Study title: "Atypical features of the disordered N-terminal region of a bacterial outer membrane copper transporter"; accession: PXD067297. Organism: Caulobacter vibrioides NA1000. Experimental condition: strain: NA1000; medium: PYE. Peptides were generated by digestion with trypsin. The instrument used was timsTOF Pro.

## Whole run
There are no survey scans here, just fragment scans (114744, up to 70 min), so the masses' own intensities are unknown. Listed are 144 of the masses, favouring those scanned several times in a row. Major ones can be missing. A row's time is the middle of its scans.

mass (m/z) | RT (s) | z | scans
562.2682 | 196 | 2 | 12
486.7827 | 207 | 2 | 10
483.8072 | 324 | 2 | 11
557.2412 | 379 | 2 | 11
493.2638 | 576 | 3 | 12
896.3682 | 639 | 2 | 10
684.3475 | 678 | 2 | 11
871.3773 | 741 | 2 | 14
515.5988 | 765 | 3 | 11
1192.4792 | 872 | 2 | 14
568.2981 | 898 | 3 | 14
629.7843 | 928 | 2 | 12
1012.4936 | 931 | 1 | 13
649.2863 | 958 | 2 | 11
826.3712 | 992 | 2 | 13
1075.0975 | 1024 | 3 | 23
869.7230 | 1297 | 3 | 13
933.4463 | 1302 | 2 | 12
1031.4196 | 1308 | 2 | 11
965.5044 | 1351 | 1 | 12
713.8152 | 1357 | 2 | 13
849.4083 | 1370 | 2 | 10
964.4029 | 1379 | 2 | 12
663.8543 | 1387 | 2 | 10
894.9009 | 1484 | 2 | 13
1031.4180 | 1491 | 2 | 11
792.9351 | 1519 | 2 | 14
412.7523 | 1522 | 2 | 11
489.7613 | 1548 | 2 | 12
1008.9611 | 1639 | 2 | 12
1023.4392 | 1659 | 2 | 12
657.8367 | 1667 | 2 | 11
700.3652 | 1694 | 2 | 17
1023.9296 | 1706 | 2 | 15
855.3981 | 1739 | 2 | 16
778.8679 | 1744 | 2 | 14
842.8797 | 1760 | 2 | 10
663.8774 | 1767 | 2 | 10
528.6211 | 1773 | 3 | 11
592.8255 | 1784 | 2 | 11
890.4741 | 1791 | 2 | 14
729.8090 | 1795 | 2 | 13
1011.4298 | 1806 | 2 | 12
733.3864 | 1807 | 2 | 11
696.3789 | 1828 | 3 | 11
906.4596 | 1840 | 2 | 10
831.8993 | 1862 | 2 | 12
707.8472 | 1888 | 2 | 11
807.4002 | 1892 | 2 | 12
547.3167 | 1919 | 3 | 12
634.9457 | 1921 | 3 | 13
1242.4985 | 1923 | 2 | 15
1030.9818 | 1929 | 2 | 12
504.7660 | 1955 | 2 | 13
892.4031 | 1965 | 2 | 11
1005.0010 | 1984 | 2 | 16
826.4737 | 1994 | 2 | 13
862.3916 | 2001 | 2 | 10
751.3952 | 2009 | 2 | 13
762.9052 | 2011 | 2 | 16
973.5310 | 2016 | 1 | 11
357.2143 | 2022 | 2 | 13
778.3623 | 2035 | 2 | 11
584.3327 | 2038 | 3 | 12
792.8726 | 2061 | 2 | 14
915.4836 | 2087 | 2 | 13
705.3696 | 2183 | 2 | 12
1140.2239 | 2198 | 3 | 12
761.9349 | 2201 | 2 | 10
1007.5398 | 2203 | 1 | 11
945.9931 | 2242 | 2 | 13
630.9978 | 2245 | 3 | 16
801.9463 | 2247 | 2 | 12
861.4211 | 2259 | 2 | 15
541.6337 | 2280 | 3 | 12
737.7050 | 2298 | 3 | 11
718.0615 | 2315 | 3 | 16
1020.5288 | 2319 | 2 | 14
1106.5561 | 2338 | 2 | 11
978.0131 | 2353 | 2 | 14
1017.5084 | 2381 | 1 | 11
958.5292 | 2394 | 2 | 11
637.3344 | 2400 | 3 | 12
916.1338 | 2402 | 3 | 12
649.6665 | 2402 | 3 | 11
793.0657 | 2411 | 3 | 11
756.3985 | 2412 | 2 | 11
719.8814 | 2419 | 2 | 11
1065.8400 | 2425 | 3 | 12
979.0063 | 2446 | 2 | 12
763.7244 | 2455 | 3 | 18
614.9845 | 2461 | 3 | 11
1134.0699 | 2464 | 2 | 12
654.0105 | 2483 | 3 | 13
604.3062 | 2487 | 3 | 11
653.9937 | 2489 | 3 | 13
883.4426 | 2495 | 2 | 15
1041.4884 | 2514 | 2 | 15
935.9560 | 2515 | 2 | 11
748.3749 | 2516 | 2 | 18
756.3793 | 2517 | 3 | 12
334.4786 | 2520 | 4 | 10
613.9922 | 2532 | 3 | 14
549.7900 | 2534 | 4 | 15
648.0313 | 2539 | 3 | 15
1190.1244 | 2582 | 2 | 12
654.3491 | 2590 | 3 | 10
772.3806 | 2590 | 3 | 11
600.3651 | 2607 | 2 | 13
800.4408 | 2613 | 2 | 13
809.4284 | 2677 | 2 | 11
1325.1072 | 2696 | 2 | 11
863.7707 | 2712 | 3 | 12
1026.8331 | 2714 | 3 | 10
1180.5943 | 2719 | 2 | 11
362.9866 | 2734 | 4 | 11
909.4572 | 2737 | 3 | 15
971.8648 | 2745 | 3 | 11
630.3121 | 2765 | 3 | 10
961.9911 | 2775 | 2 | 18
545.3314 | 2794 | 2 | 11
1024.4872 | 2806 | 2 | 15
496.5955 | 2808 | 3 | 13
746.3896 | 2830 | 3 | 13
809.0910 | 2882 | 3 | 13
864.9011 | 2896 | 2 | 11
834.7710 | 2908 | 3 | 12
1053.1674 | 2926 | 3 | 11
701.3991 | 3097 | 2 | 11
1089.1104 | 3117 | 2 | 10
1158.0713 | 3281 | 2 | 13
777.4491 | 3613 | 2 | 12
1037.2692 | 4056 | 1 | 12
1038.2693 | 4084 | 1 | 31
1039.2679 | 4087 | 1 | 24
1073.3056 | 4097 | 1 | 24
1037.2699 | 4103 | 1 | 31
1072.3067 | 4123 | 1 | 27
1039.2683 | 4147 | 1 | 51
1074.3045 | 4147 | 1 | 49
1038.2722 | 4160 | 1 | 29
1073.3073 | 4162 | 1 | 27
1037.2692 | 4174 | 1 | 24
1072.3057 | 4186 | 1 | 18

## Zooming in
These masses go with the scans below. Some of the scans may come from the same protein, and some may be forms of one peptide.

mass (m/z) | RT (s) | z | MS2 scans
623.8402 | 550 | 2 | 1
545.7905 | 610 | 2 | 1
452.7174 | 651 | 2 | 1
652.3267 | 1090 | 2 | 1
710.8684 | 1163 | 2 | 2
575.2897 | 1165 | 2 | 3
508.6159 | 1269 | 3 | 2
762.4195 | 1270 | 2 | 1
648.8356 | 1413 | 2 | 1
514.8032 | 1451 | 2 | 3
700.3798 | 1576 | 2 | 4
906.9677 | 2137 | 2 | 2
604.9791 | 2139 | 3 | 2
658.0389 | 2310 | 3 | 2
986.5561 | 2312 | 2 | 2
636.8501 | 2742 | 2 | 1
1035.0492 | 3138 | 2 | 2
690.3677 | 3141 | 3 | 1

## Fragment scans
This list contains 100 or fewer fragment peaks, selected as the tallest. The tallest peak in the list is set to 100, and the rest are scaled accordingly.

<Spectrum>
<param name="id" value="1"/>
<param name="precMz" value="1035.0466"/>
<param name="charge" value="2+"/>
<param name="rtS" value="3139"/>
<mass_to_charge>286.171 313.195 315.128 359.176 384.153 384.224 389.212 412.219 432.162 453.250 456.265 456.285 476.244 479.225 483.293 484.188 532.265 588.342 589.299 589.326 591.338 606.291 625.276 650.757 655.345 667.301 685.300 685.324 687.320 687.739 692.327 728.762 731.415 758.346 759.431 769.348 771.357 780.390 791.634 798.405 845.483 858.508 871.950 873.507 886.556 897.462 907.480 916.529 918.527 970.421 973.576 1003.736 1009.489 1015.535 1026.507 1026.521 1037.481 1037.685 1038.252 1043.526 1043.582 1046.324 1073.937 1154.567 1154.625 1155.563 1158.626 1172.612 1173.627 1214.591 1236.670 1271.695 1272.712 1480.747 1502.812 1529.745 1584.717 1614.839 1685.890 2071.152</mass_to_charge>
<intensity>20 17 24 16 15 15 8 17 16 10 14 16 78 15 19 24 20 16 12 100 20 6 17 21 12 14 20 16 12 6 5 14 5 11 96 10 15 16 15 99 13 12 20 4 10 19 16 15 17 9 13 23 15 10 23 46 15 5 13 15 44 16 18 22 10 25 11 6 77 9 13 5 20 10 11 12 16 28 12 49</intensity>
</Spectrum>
Call: ALAGAADDLVEQGVAVISVDR
Chance of being right: 0.99
Source protein: Inositol ABC transporter, periplasmic inositol-binding protein IbpA (ibpA, A0A0H3C834)
Peaks accounted for: 589.326 -> y5+; 798.405 -> b9+; 759.431 -> y7+; 476.244 -> y4+; 1026.521 -> precursor-NH3++; 1043.582 -> y10+; 1614.839 -> y15+; 1155.563 -> b12+ 13C; 315.128 -> int EQG; 1026.507 -> b11+; 1154.567 -> b12+; 897.462 -> b10+; 907.480 -> y18++; 685.324 -> b8+; 780.390 -> b9-H2O+; 384.224 -> b5+; 667.301 -> b8-H2O+; 858.508 -> y8+; 1685.890 -> y16+; 1154.625 -> y11-H2O+; 1480.747 -> b16+; 389.212 -> y3+; 1172.612 -> y11+; 1271.695 -> y12+

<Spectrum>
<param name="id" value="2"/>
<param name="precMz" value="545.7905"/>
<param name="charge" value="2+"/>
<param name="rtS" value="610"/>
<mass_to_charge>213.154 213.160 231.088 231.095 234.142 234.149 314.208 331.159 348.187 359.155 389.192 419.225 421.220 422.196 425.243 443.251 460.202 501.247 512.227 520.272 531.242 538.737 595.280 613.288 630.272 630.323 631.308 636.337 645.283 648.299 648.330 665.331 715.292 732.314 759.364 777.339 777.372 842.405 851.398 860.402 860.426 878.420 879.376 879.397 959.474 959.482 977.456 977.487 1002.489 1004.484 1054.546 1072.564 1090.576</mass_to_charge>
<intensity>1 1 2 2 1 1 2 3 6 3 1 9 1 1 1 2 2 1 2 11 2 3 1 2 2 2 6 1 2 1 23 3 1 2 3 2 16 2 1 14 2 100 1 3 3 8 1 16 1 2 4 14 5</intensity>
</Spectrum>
Call: IVTEQTANSK
Chance of being right: 0.99
Source protein: Inositol ABC transporter, periplasmic inositol-binding protein IbpA (ibpA, A0A0H3C834)
Peaks accounted for: 878.420 -> y8+; 648.330 -> y6+; 977.487 -> y9+; 777.372 -> y7+; 860.402 -> y8-H2O+; 520.272 -> y5+; 419.225 -> y4+; 959.482 -> y9-H2O+; 348.187 -> y3+; 631.308 -> y6-NH3+; 1090.576 -> precursor+; 359.155 -> int TEQ; 331.159 -> y3-NH3+; 759.364 -> y7-H2O+; 630.323 -> y6-H2O+; 314.208 -> b3+; 443.251 -> b4+; 460.202 -> int TEQT; 425.243 -> b4-H2O+; 213.160 -> b2+; 234.142 -> y2+; 389.192 -> y7++

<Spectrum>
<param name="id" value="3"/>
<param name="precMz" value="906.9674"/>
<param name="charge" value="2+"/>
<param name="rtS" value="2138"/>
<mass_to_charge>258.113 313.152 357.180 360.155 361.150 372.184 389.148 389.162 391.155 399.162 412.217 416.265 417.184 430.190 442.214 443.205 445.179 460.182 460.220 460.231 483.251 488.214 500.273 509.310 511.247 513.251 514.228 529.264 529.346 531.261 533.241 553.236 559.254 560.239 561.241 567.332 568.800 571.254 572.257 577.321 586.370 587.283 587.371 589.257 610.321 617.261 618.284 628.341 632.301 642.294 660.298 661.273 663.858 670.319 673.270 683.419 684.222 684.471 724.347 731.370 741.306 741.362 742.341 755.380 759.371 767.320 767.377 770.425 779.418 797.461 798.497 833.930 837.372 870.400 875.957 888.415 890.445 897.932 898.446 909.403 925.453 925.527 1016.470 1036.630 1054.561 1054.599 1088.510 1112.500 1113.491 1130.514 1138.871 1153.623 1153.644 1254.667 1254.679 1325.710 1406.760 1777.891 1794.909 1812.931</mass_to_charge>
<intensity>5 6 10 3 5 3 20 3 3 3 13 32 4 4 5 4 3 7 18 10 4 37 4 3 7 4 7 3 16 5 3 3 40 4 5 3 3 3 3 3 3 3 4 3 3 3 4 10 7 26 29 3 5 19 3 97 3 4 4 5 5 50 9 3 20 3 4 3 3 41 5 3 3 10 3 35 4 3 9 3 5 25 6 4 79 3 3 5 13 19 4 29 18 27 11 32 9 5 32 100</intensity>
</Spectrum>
Call: AGEMVATVEQNPGLQIR
Chance of being right: 0.99
Source protein: Inositol ABC transporter, periplasmic inositol-binding protein IbpA (ibpA, A0A0H3C834)
Peaks accounted for: 1812.931 -> precursor+; 683.419 -> y6+; 1054.561 -> y9+; 741.362 -> b8-H2O+; 797.461 -> y7+; 559.254 -> b6+; 488.214 -> b5+; 888.415 -> b9+; 416.265 -> y3+; 1325.710 -> y12+; 1153.623 -> y10+; 660.298 -> b7+; 642.294 -> b7-H2O+; 925.527 -> y8+; 759.371 -> b8+; 389.148 -> b4+; 1130.514 -> b11+; 460.220 -> a5+; 529.346 -> y4+; 1113.491 -> b11-NH3+; 1254.679 -> y11+; 357.180 -> int VEQ; 870.400 -> b9-H2O+; 1406.760 -> y13-H2O+; 898.446 -> precursor-NH3++; 1016.470 -> b10+; 531.261 -> a6+; 258.113 -> b3+; 1112.500 -> b11-H2O+; 731.370 -> a8+; 577.321 -> y10++; 833.930 -> y15-H2O++; 568.800 -> y10-NH3++; 509.310 -> int PGLQI; 586.370 -> y5+

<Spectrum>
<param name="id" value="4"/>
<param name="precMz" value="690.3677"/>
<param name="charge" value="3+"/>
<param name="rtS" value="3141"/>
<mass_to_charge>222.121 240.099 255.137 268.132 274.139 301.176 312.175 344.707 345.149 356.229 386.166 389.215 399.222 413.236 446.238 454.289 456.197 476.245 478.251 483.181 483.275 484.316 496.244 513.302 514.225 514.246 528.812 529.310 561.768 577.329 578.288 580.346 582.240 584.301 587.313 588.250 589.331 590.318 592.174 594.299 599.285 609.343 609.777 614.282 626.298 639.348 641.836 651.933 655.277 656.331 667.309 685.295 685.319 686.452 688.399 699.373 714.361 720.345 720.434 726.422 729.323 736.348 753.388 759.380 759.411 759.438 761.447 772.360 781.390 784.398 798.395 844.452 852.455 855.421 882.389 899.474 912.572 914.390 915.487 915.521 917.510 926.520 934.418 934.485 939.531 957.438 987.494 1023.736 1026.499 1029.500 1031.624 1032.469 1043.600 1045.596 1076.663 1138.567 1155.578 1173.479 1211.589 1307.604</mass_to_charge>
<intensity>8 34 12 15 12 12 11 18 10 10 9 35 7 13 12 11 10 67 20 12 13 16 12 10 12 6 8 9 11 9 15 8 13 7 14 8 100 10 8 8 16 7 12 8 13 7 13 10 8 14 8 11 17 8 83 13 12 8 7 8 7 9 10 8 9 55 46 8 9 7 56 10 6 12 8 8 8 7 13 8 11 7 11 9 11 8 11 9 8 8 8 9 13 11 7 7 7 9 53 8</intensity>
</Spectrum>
Same neutral mass as scan 1, at another charge and at about the same time. The peaks in common include scan 1's b8+, b9+, b11+, y3+, y4+, y5+, y7+ and y10+.
Call: ALAGAADDLVEQGVAVISVDR
Chance of being right: 0.99
Source protein: Inositol ABC transporter, periplasmic inositol-binding protein IbpA (ibpA, A0A0H3C834)
Peaks accounted for: 589.331 -> y5+; 688.399 -> y6+; 476.245 -> y4+; 798.395 -> b9+; 759.438 -> y7+; 1211.589 -> b13+; 389.215 -> y3+; 344.707 -> y6++; 685.319 -> b8+; 1043.600 -> y10+; 934.485 -> y19-NH3++; 667.309 -> b8-H2O+; 915.521 -> y9+; 1026.499 -> b11+; 1155.578 -> y11-NH3+

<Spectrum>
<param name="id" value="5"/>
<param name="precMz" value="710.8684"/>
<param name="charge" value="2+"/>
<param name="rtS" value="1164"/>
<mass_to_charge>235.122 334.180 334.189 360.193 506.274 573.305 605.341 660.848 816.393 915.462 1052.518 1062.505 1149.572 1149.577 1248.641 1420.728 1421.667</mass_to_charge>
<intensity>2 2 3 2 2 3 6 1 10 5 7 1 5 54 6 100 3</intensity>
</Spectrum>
Call: TAVPHVGADNVAGGR
Chance of being right: 0.99
Source protein: Inositol ABC transporter, periplasmic inositol-binding protein IbpA (ibpA, A0A0H3C834)
Peaks accounted for: 1420.728 -> precursor+; 1149.577 -> y12+; 816.393 -> y9+; 1052.518 -> y11+; 1248.641 -> y13+; 605.341 -> b6+; 915.462 -> y10+; 334.189 -> int VPH; 573.305 -> y6+; 506.274 -> b5+; 360.193 -> y4+

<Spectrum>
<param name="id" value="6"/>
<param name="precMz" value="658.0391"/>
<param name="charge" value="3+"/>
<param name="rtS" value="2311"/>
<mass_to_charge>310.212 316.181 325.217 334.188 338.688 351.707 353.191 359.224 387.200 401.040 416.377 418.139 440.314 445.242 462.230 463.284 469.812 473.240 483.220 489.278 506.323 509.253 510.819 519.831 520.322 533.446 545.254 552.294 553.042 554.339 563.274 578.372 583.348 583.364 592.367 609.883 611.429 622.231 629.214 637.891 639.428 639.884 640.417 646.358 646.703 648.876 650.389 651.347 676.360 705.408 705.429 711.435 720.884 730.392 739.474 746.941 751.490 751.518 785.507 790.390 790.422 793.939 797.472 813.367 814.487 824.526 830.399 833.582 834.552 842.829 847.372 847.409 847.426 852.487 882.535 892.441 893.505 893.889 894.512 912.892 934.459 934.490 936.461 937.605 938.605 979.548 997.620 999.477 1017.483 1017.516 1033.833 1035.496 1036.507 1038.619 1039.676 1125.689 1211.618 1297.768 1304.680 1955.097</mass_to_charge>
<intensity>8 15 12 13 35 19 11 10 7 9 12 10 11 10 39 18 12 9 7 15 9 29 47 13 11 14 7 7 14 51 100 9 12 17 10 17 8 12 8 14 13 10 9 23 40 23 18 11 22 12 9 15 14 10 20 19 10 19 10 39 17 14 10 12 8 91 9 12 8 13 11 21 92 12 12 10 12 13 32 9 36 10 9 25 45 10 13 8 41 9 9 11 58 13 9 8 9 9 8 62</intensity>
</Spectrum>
Call: SVSLKPVLITSGNLTEASR
Chance of being right: 0.99
Source protein: Inositol ABC transporter, periplasmic inositol-binding protein IbpA (ibpA, A0A0H3C834)
Peaks accounted for: 563.274 -> y5+; 847.426 -> y8+; 824.526 -> b8+; 554.339 -> b11-H2O++; 510.819 -> b10-H2O++; 1017.483 -> y10-H2O+; 790.390 -> y7+; 462.230 -> y4+; 934.459 -> y9+; 338.688 -> y6++; 509.253 -> y10-H2O++; 937.605 -> b9+; 648.876 -> b13++; 676.360 -> y6+; 746.941 -> b15-H2O++; 711.435 -> b7+; 720.884 -> y14-NH3++; 519.831 -> b10++; 893.505 -> y17++; 583.348 -> b12-NH3++; 1035.496 -> y10+; 639.884 -> b13-H2O++; 705.429 -> b14++; 830.399 -> y8-NH3+; 310.212 -> int PVL; 1125.689 -> b11+; 387.200 -> y7-NH3++

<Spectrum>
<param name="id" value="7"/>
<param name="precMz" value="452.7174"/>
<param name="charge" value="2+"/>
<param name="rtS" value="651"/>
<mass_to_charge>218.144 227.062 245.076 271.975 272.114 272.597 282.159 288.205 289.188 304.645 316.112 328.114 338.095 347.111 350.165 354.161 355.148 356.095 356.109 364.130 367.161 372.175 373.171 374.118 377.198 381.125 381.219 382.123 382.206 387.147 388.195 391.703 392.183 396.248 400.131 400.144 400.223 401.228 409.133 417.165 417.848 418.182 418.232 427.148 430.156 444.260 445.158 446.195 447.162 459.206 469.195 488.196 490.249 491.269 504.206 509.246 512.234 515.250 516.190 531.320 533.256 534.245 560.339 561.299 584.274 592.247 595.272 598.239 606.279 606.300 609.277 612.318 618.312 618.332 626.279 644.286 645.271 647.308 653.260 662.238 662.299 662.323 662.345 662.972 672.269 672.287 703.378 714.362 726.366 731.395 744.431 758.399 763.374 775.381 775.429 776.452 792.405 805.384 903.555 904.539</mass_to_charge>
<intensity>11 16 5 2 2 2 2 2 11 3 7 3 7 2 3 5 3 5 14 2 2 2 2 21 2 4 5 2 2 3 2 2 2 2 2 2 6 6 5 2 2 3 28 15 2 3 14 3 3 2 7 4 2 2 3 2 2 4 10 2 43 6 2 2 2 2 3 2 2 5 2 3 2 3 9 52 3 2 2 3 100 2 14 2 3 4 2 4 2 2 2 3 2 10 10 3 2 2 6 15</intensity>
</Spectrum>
Call: ELEDEAAK
Chance of being right: 0.99
Source protein: Inositol ABC transporter, periplasmic inositol-binding protein IbpA (ibpA, A0A0H3C834)
Peaks accounted for: 662.299 -> y6+; 644.286 -> y6-H2O+; 533.256 -> y5+; 418.232 -> y4+; 374.118 -> int EDE; 445.158 -> int EDEA; 356.109 -> int EDE-H2O; 289.188 -> y3+; 775.381 -> y7+; 316.112 -> int DEA; 469.195 -> b4-H2O+; 400.223 -> y4-H2O+; 354.161 -> b3-H2O+; 245.076 -> int ED; 515.250 -> y5-H2O+; 645.271 -> y6-NH3+; 372.175 -> b3+; 388.195 -> y7++; 598.239 -> b5-H2O+

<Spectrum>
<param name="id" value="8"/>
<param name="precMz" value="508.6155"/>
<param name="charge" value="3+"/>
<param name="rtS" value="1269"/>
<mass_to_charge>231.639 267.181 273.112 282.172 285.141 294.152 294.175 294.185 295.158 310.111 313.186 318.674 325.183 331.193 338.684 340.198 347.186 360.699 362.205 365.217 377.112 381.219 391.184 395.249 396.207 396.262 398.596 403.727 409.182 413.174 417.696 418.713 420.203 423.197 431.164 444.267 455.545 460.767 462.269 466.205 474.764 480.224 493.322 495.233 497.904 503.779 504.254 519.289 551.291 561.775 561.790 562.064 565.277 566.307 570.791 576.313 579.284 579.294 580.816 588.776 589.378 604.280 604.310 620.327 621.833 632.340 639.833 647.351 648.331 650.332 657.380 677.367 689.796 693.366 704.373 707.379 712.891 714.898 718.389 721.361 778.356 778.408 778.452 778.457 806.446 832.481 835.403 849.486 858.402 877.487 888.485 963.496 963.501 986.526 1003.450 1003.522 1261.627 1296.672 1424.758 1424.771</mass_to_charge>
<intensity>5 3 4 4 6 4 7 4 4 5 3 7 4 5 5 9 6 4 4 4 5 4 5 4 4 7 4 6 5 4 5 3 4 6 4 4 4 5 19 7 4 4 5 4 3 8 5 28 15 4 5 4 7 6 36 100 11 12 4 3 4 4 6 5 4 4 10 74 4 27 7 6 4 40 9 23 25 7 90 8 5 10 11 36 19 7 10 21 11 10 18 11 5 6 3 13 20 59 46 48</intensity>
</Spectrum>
Call: VKGVHDGLAAGGPAFK
Chance of being right: 0.99
Source protein: Inositol ABC transporter, periplasmic inositol-binding protein IbpA (ibpA, A0A0H3C834)
Peaks accounted for: 576.313 -> y6+; 718.389 -> y8+; 647.351 -> y7+; 1296.672 -> y14+; 1424.771 -> y15+; 693.366 -> b7+; 570.791 -> y12++; 778.457 -> a8+; 519.289 -> y5+; 712.891 -> y15++; 849.486 -> a9+; 462.269 -> y4+; 806.446 -> b8+; 888.485 -> y10+; 1003.522 -> y11+; 877.487 -> b9+; 639.833 -> y14-H2O++; 704.373 -> y15-NH3++; 318.674 -> b6++; 403.727 -> b8++; 347.186 -> b7++; 423.197 -> int HDGL; 620.327 -> y13++; 409.182 -> int GVHD; 231.639 -> y4++; 310.111 -> int HDG; 561.790 -> y12-H2O++; 474.764 -> b10++; 365.217 -> y3+; 294.185 -> y2+; 267.181 -> b3-H2O+; 313.186 -> int GLAA

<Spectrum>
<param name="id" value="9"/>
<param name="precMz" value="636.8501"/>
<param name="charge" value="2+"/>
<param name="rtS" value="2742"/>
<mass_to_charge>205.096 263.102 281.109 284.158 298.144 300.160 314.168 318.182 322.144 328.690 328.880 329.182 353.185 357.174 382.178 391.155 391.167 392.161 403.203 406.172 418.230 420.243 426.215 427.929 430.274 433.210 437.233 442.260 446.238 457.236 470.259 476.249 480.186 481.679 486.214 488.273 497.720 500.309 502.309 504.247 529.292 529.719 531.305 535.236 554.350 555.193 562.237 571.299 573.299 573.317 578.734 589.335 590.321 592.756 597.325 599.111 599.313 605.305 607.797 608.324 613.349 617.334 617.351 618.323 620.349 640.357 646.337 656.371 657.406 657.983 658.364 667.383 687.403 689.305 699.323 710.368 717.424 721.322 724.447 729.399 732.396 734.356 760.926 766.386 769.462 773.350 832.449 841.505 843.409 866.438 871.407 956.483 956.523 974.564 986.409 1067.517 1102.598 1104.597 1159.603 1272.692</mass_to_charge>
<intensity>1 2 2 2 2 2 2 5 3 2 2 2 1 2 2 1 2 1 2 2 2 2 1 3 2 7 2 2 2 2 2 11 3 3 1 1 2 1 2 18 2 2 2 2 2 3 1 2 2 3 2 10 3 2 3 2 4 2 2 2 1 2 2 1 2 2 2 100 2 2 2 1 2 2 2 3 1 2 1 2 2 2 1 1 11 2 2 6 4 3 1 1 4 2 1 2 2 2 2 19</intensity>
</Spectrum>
Call: IGFDAIPEALAR
Chance of being right: 0.99
Source protein: Inositol ABC transporter, periplasmic inositol-binding protein IbpA (ibpA, A0A0H3C834)
Peaks accounted for: 656.371 -> y6+; 1272.692 -> precursor+; 504.247 -> b5+; 769.462 -> y7+; 476.249 -> a5+; 589.335 -> a6+; 433.210 -> b4+; 318.182 -> b3+; 843.409 -> b8+; 599.313 -> b6-H2O+; 571.299 -> y11-H2O++; 263.102 -> int FD; 328.690 -> y6++; 1102.598 -> y10+; 1159.603 -> y11+; 617.334 -> b6+; 430.274 -> y4+; 205.096 -> int GF

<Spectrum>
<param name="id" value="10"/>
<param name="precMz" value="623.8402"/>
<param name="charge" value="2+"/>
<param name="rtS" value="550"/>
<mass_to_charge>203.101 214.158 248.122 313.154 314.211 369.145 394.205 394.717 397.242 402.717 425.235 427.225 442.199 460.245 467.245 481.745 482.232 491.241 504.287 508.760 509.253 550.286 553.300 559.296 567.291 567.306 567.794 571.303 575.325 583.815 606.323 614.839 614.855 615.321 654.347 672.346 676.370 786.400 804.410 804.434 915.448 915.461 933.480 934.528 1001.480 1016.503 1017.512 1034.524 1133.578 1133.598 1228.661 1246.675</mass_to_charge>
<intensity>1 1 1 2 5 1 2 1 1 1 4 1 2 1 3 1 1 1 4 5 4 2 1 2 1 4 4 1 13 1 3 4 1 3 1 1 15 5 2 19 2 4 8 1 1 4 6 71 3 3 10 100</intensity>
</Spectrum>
Relative to scan 2, this peptide measures about 156.10 Da heavier. The peaks in common include scan 2's b3+. Moved by the same mass: that scan's y3+ to 504.287 (y4+ here), y4+ to 575.325 (y5+ here), y5+ to 676.370 (y6+ here), y6+ to 804.434 (y7+ here), y7+ to 933.480 (y8+ here).
Call: IVTEQTANSKR
Chance of being right: 0.99
Source protein: Inositol ABC transporter, periplasmic inositol-binding protein IbpA (ibpA, A0A0H3C834)
Peaks accounted for: 1246.675 -> precursor+; 1034.524 -> y9+; 804.434 -> y7+; 676.370 -> y6+; 575.325 -> y5+; 933.480 -> y8+; 1017.512 -> y9-NH3+; 508.760 -> y9-H2O++; 314.211 -> b3+; 915.461 -> y8-H2O+; 509.253 -> y9-NH3++; 1016.503 -> y9-H2O+; 504.287 -> y4+; 614.839 -> precursor-H2O++; 425.235 -> b4-H2O+; 567.306 -> y10++; 615.321 -> precursor-NH3++; 1133.598 -> y10+; 467.245 -> y8++; 394.205 -> y7-NH3++; 672.346 -> b6+; 654.347 -> b6-H2O+; 402.717 -> y7++; 571.303 -> b5+; 553.300 -> b5-H2O+

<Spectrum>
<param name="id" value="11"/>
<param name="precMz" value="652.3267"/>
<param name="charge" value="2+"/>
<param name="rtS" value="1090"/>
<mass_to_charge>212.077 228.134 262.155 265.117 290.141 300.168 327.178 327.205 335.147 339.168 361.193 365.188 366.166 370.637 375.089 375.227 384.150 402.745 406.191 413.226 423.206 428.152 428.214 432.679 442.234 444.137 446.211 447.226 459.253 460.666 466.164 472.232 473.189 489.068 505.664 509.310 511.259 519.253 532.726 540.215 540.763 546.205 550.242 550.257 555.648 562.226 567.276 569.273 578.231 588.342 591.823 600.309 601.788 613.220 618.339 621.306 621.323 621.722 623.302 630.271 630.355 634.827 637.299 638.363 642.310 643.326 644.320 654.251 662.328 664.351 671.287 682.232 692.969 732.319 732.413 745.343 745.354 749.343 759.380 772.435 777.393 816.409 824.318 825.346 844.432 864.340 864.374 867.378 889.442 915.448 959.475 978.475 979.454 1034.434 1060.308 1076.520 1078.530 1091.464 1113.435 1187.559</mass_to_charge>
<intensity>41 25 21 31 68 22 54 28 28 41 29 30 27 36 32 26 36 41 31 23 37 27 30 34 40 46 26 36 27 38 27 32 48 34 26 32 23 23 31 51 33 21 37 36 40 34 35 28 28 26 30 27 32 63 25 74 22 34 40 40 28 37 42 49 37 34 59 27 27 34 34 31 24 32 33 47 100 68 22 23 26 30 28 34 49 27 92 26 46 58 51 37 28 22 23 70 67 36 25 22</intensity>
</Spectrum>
Call: VQVLDAQN[Deamidated]NSSK
Chance of being right: 0.30
Competing matches: VQVLDAQNN[Deamidated]SSK (prob. 0.25)
The peaks do not settle the modification site.
Source protein: Inositol ABC transporter, periplasmic inositol-binding protein IbpA (ibpA, A0A0H3C834), if the peptide is right
Peaks accounted for (first sequence): 864.374 -> y8+; 1076.520 -> y10+; 749.343 -> y7+; 550.242 -> y5+; 643.326 -> precursor-H2O++; 732.319 -> y7-NH3+; 327.205 -> b3+; 366.166 -> y7-H2O++; 228.134 -> b2+; 1187.559 -> y11-NH3+

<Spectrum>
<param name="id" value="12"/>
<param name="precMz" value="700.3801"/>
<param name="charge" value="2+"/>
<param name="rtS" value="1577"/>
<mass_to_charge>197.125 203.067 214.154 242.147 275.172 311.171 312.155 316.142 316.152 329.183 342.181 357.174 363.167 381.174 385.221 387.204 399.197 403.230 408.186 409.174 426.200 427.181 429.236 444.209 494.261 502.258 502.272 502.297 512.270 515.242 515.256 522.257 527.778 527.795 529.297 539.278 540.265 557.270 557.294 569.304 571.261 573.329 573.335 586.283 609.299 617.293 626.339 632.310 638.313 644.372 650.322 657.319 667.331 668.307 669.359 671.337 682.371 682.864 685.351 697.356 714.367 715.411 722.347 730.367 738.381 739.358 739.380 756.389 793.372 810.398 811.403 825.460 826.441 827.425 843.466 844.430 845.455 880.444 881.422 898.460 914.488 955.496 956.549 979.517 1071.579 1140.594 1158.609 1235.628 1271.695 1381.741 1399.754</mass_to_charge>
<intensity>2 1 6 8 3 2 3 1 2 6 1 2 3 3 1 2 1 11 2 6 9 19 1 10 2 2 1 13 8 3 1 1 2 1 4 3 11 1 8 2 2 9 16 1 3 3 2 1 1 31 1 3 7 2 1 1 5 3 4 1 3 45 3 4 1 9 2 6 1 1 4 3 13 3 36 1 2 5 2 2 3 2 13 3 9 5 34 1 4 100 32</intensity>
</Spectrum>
Call: QISDLQAAAVQGAK
Chance of being right: 0.99
Source protein: Inositol ABC transporter, periplasmic inositol-binding protein IbpA (ibpA, A0A0H3C834)
Peaks accounted for: 715.411 -> y8+; 843.466 -> y9+; 1158.609 -> y12+; 1399.754 -> precursor+; 644.372 -> y7+; 427.181 -> b4-NH3+; 573.335 -> y6+; 826.441 -> y9-NH3+; 502.297 -> y5+; 956.549 -> y10+; 540.265 -> b5-NH3+; 403.230 -> y4+; 444.209 -> b4+; 426.200 -> b4-H2O+; 1071.579 -> y11+; 739.358 -> b7-NH3+; 557.294 -> b5+; 242.147 -> b2+; 756.389 -> b7+; 214.154 -> a2+; 329.183 -> b3+; 880.444 -> b9-H2O+; 1140.594 -> y12-H2O+; 685.351 -> b6+; 1271.695 -> y13+; 529.297 -> a5+; 539.278 -> b5-H2O+; 275.172 -> y3+; 312.155 -> b3-NH3+; 827.425 -> b8+; 979.517 -> b10-H2O+; 357.174 -> int DLQ; 898.460 -> b9+; 311.171 -> b3-H2O+; 316.152 -> int ISD; 527.778 -> y11-NH3++; 810.398 -> b8-NH3+; 203.067 -> int SD; 738.381 -> b7-H2O+; 385.221 -> y4-H2O+; 429.236 -> int ISDL; 1235.628 -> b13-H2O+

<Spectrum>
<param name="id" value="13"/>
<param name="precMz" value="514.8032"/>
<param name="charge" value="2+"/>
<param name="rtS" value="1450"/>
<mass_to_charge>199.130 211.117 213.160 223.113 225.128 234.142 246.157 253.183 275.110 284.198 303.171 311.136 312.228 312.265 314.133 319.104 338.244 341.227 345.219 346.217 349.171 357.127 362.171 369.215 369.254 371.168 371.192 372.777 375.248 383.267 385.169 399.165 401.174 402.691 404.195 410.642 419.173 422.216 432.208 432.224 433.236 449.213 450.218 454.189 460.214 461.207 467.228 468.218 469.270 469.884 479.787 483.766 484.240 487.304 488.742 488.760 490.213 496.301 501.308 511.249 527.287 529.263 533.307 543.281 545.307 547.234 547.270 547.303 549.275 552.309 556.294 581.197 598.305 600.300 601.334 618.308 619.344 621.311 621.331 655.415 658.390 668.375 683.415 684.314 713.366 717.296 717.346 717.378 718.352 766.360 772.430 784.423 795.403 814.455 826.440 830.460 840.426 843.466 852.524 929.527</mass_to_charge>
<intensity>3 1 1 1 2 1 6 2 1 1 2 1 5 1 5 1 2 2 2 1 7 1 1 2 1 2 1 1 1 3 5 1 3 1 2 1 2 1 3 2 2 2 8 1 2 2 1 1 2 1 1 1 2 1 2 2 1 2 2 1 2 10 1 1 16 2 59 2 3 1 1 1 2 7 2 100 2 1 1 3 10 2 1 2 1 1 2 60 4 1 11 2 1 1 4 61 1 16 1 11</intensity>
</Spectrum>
Call: VVIVAPTDSK
Chance of being right: 0.99
Source protein: Inositol ABC transporter, periplasmic inositol-binding protein IbpA (ibpA, A0A0H3C834)
Peaks accounted for: 618.308 -> y6+; 830.460 -> y8+; 717.378 -> y7+; 547.270 -> y5+; 929.527 -> y9+; 529.263 -> y5-H2O+; 450.218 -> y4+; 600.300 -> y6-H2O+; 349.171 -> y3+; 314.133 -> int PTD; 312.228 -> b3+; 385.169 -> int APTD; 383.267 -> int VIVA; 432.208 -> y4-H2O+; 369.215 -> int VAPT; 234.142 -> y2+; 284.198 -> int IVA; 213.160 -> int VI
Likely co-fragmented peptide: GQANLLADAR (2+, m/z 514.78): 246.157 -> y2+; 371.168 -> b4+; 545.307 -> y5+; 658.390 -> y6+; 668.375 -> b7+; 772.430 -> y7+; 843.466 -> y8+

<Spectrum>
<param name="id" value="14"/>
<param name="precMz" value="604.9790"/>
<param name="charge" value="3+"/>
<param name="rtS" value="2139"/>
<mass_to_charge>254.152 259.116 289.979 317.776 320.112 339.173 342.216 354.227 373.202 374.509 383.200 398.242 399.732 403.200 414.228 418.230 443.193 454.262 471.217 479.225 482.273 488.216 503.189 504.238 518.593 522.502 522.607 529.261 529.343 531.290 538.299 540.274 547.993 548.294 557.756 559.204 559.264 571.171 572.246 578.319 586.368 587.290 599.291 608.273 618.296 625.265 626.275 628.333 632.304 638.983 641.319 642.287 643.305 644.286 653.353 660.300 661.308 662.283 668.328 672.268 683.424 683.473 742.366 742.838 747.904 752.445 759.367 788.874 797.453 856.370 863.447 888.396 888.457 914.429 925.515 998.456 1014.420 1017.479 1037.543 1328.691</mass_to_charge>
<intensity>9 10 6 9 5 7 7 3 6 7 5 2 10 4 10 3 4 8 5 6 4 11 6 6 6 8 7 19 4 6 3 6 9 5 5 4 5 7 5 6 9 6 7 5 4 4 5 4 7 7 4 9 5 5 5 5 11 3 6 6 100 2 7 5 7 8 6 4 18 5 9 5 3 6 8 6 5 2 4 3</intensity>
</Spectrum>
The same neutral mass as scan 3, at another charge and at about the same time. The peaks in common include scan 3's b7+, b8+, b9+, y4+, y5+, y6+, y7+ and y8+.
Call: AGEMVATVEQNPGLQIR
Chance of being right: 0.99
Source protein: Inositol ABC transporter, periplasmic inositol-binding protein IbpA (ibpA, A0A0H3C834)
Peaks accounted for: 683.424 -> y6+; 797.453 -> y7+; 488.216 -> b5+; 642.287 -> b7-H2O+; 586.368 -> y5+; 925.515 -> y8+; 342.216 -> y6++; 632.304 -> a7+; 759.367 -> b8+; 998.456 -> b10-H2O+; 660.300 -> b7+; 559.264 -> b6+; 888.396 -> b9+; 471.217 -> int VEQN; 529.343 -> y4+; 1037.543 -> y9-NH3+; 403.200 -> int MVAT

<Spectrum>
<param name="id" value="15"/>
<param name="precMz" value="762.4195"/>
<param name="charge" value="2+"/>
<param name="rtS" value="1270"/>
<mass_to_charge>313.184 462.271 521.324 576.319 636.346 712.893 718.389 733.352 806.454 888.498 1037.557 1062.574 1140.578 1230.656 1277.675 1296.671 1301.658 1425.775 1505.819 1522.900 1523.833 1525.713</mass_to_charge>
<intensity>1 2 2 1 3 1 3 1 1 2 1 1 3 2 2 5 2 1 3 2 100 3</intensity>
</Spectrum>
The same neutral mass as scan 8, at another charge and at about the same time. The peaks in common include that scan's b8+, y4+, y6+, y8+, y10+, y14+ and y15++.
Call: VKGVHDGLAAGGPAFK
Chance of being right: 0.99
Source protein: Inositol ABC transporter, periplasmic inositol-binding protein IbpA (ibpA, A0A0H3C834)
Peaks accounted for: 1523.833 -> precursor+; 1296.671 -> y14+; 718.389 -> y8+; 1140.578 -> y12+; 636.346 -> b6+; 521.324 -> b5+; 888.498 -> y10+; 462.271 -> y4+; 1230.656 -> b14+; 806.454 -> b8+; 712.893 -> y15++; 576.319 -> y6+; 1062.574 -> b12+

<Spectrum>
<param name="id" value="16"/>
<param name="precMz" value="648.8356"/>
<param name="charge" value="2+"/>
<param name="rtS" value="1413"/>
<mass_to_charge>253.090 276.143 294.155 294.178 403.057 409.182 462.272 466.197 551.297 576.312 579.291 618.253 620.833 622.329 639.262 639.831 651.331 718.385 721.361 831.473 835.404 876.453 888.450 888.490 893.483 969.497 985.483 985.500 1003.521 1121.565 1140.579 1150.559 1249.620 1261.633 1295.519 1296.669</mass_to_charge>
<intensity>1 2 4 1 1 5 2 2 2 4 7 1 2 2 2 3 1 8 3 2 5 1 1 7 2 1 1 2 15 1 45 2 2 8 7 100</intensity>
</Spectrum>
Relative to scan 15, the neutral mass is about 227.17 Da lighter. Shared peaks include that scan's y4+, y6+, y8+, y10+ and y12+. Moved by the same mass: scan 15's b5+ to 294.155 (b3+ here), b6+ to 409.182 (b4+ here), b8+ to 579.291 (b6+ here), b12+ to 835.404 (b10+ here).
Call: GVHDGLAAGGPAFK
Chance of being right: 0.99
Source protein: Inositol ABC transporter, periplasmic inositol-binding protein IbpA (ibpA, A0A0H3C834)
Peaks accounted for: 1296.669 -> precursor+; 1140.579 -> y12+; 1003.521 -> y11+; 718.385 -> y8+; 888.490 -> y10+; 579.291 -> b6+; 409.182 -> b4+; 835.404 -> b10+; 294.155 -> b3+; 576.312 -> y6+; 639.831 -> precursor-H2O++; 721.361 -> b8+; 831.473 -> y9+; 1150.559 -> b13+; 466.197 -> b5+; 462.272 -> y4+; 985.500 -> y11-H2O+; 276.143 -> b3-H2O+; 985.483 -> b12-H2O+; 294.178 -> y2+; 253.090 -> int HD

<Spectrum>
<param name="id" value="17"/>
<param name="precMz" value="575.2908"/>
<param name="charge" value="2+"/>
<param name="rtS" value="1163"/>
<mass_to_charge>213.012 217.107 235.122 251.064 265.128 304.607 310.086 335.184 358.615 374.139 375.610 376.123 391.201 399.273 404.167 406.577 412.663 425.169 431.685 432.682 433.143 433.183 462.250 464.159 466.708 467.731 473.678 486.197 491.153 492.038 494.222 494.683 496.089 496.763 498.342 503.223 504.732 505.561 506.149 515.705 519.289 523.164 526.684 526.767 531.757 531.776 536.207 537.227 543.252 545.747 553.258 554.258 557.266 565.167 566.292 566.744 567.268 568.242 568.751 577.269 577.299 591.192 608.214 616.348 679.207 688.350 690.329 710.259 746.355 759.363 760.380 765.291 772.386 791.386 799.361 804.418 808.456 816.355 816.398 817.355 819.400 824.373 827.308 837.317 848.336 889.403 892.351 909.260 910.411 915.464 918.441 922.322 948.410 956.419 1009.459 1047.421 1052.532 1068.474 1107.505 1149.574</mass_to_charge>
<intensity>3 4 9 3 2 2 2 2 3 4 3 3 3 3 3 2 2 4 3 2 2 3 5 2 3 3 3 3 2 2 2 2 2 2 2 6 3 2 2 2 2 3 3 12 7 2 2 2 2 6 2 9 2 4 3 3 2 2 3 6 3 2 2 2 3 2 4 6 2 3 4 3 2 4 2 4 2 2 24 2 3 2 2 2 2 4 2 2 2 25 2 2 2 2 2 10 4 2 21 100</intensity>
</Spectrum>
Relative to scan 5, the neutral mass is about 271.16 Da lighter. Shared peaks include scan 5's y9+, y10+ and y11+. Shifted by that mass: scan 5's b5+ to 235.122 (b2+ here).
Call: PHVGADNVAGGR
Chance of being right: 0.99
Source protein: Inositol ABC transporter, periplasmic inositol-binding protein IbpA (ibpA, A0A0H3C834)
Peaks accounted for: 1149.574 -> precursor+; 915.464 -> y10+; 816.398 -> y9+; 526.767 -> y11++; 235.122 -> b2+; 577.269 -> b6+; 462.250 -> b5+; 217.107 -> b2-H2O+; 1052.532 -> y11+; 566.292 -> precursor-H2O++; 759.363 -> y8+; 799.361 -> y9-NH3+; 772.386 -> b8-H2O+; 688.350 -> y7+; 918.441 -> b10+

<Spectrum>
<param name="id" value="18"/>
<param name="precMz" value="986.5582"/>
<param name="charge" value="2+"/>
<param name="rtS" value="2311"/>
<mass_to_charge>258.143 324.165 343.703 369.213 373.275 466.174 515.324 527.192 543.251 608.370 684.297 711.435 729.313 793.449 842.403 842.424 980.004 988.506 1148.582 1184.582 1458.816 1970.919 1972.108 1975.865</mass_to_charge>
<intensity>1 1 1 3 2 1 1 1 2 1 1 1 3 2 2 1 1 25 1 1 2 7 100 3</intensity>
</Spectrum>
Call: SVSLKPVLITSGNLTEASR
Chance of being right: 0.60
Source protein: Inositol ABC transporter, periplasmic inositol-binding protein IbpA (ibpA, A0A0H3C834), if the peptide is right
Peaks accounted for: 1972.108 -> precursor+; 369.213 -> b4-H2O+; 793.449 -> y15++; 1148.582 -> y11+; 515.324 -> b5+; 711.435 -> b7+

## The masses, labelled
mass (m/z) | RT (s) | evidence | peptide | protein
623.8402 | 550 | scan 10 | IVTEQTANSKR | ibpA
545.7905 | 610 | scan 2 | IVTEQTANSK | ibpA
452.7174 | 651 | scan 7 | ELEDEAAK | ibpA
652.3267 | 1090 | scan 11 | VQVLDAQN[Deamidated]NSSK (only a guess) | ibpA, if the peptide is right
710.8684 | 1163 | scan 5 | TAVPHVGADNVAGGR | ibpA
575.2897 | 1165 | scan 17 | PHVGADNVAGGR | ibpA
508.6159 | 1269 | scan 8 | VKGVHDGLAAGGPAFK | ibpA
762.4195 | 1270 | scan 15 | VKGVHDGLAAGGPAFK | ibpA
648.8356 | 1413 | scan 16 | GVHDGLAAGGPAFK | ibpA
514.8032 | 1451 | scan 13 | VVIVAPTDSK | ibpA
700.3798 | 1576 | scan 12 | QISDLQAAAVQGAK | ibpA
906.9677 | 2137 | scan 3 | AGEMVATVEQNPGLQIR | ibpA
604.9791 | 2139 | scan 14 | AGEMVATVEQNPGLQIR | ibpA
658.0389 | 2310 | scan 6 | SVSLKPVLITSGNLTEASR | ibpA
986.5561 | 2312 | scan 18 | SVSLKPVLITSGNLTEASR (uncertain) | ibpA, if the peptide is right
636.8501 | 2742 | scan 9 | IGFDAIPEALAR | ibpA
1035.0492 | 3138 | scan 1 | ALAGAADDLVEQGVAVISVDR | ibpA
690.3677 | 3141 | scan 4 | ALAGAADDLVEQGVAVISVDR | ibpA

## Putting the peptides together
- Scans 1, 2, 3, 4, 5, 6, 7, 8, 9, 10, 12, 13, 14, 15, 16 and 17: 13 peptides of Inositol ABC transporter, periplasmic inositol-binding protein IbpA (ibpA, A0A0H3C834). These scans cover residues 58-65, 82-126, 133-147, 179-205, 255-266, 269-285 and 303-321 of its 326 residues. Scans 11 and 18 may belong here too.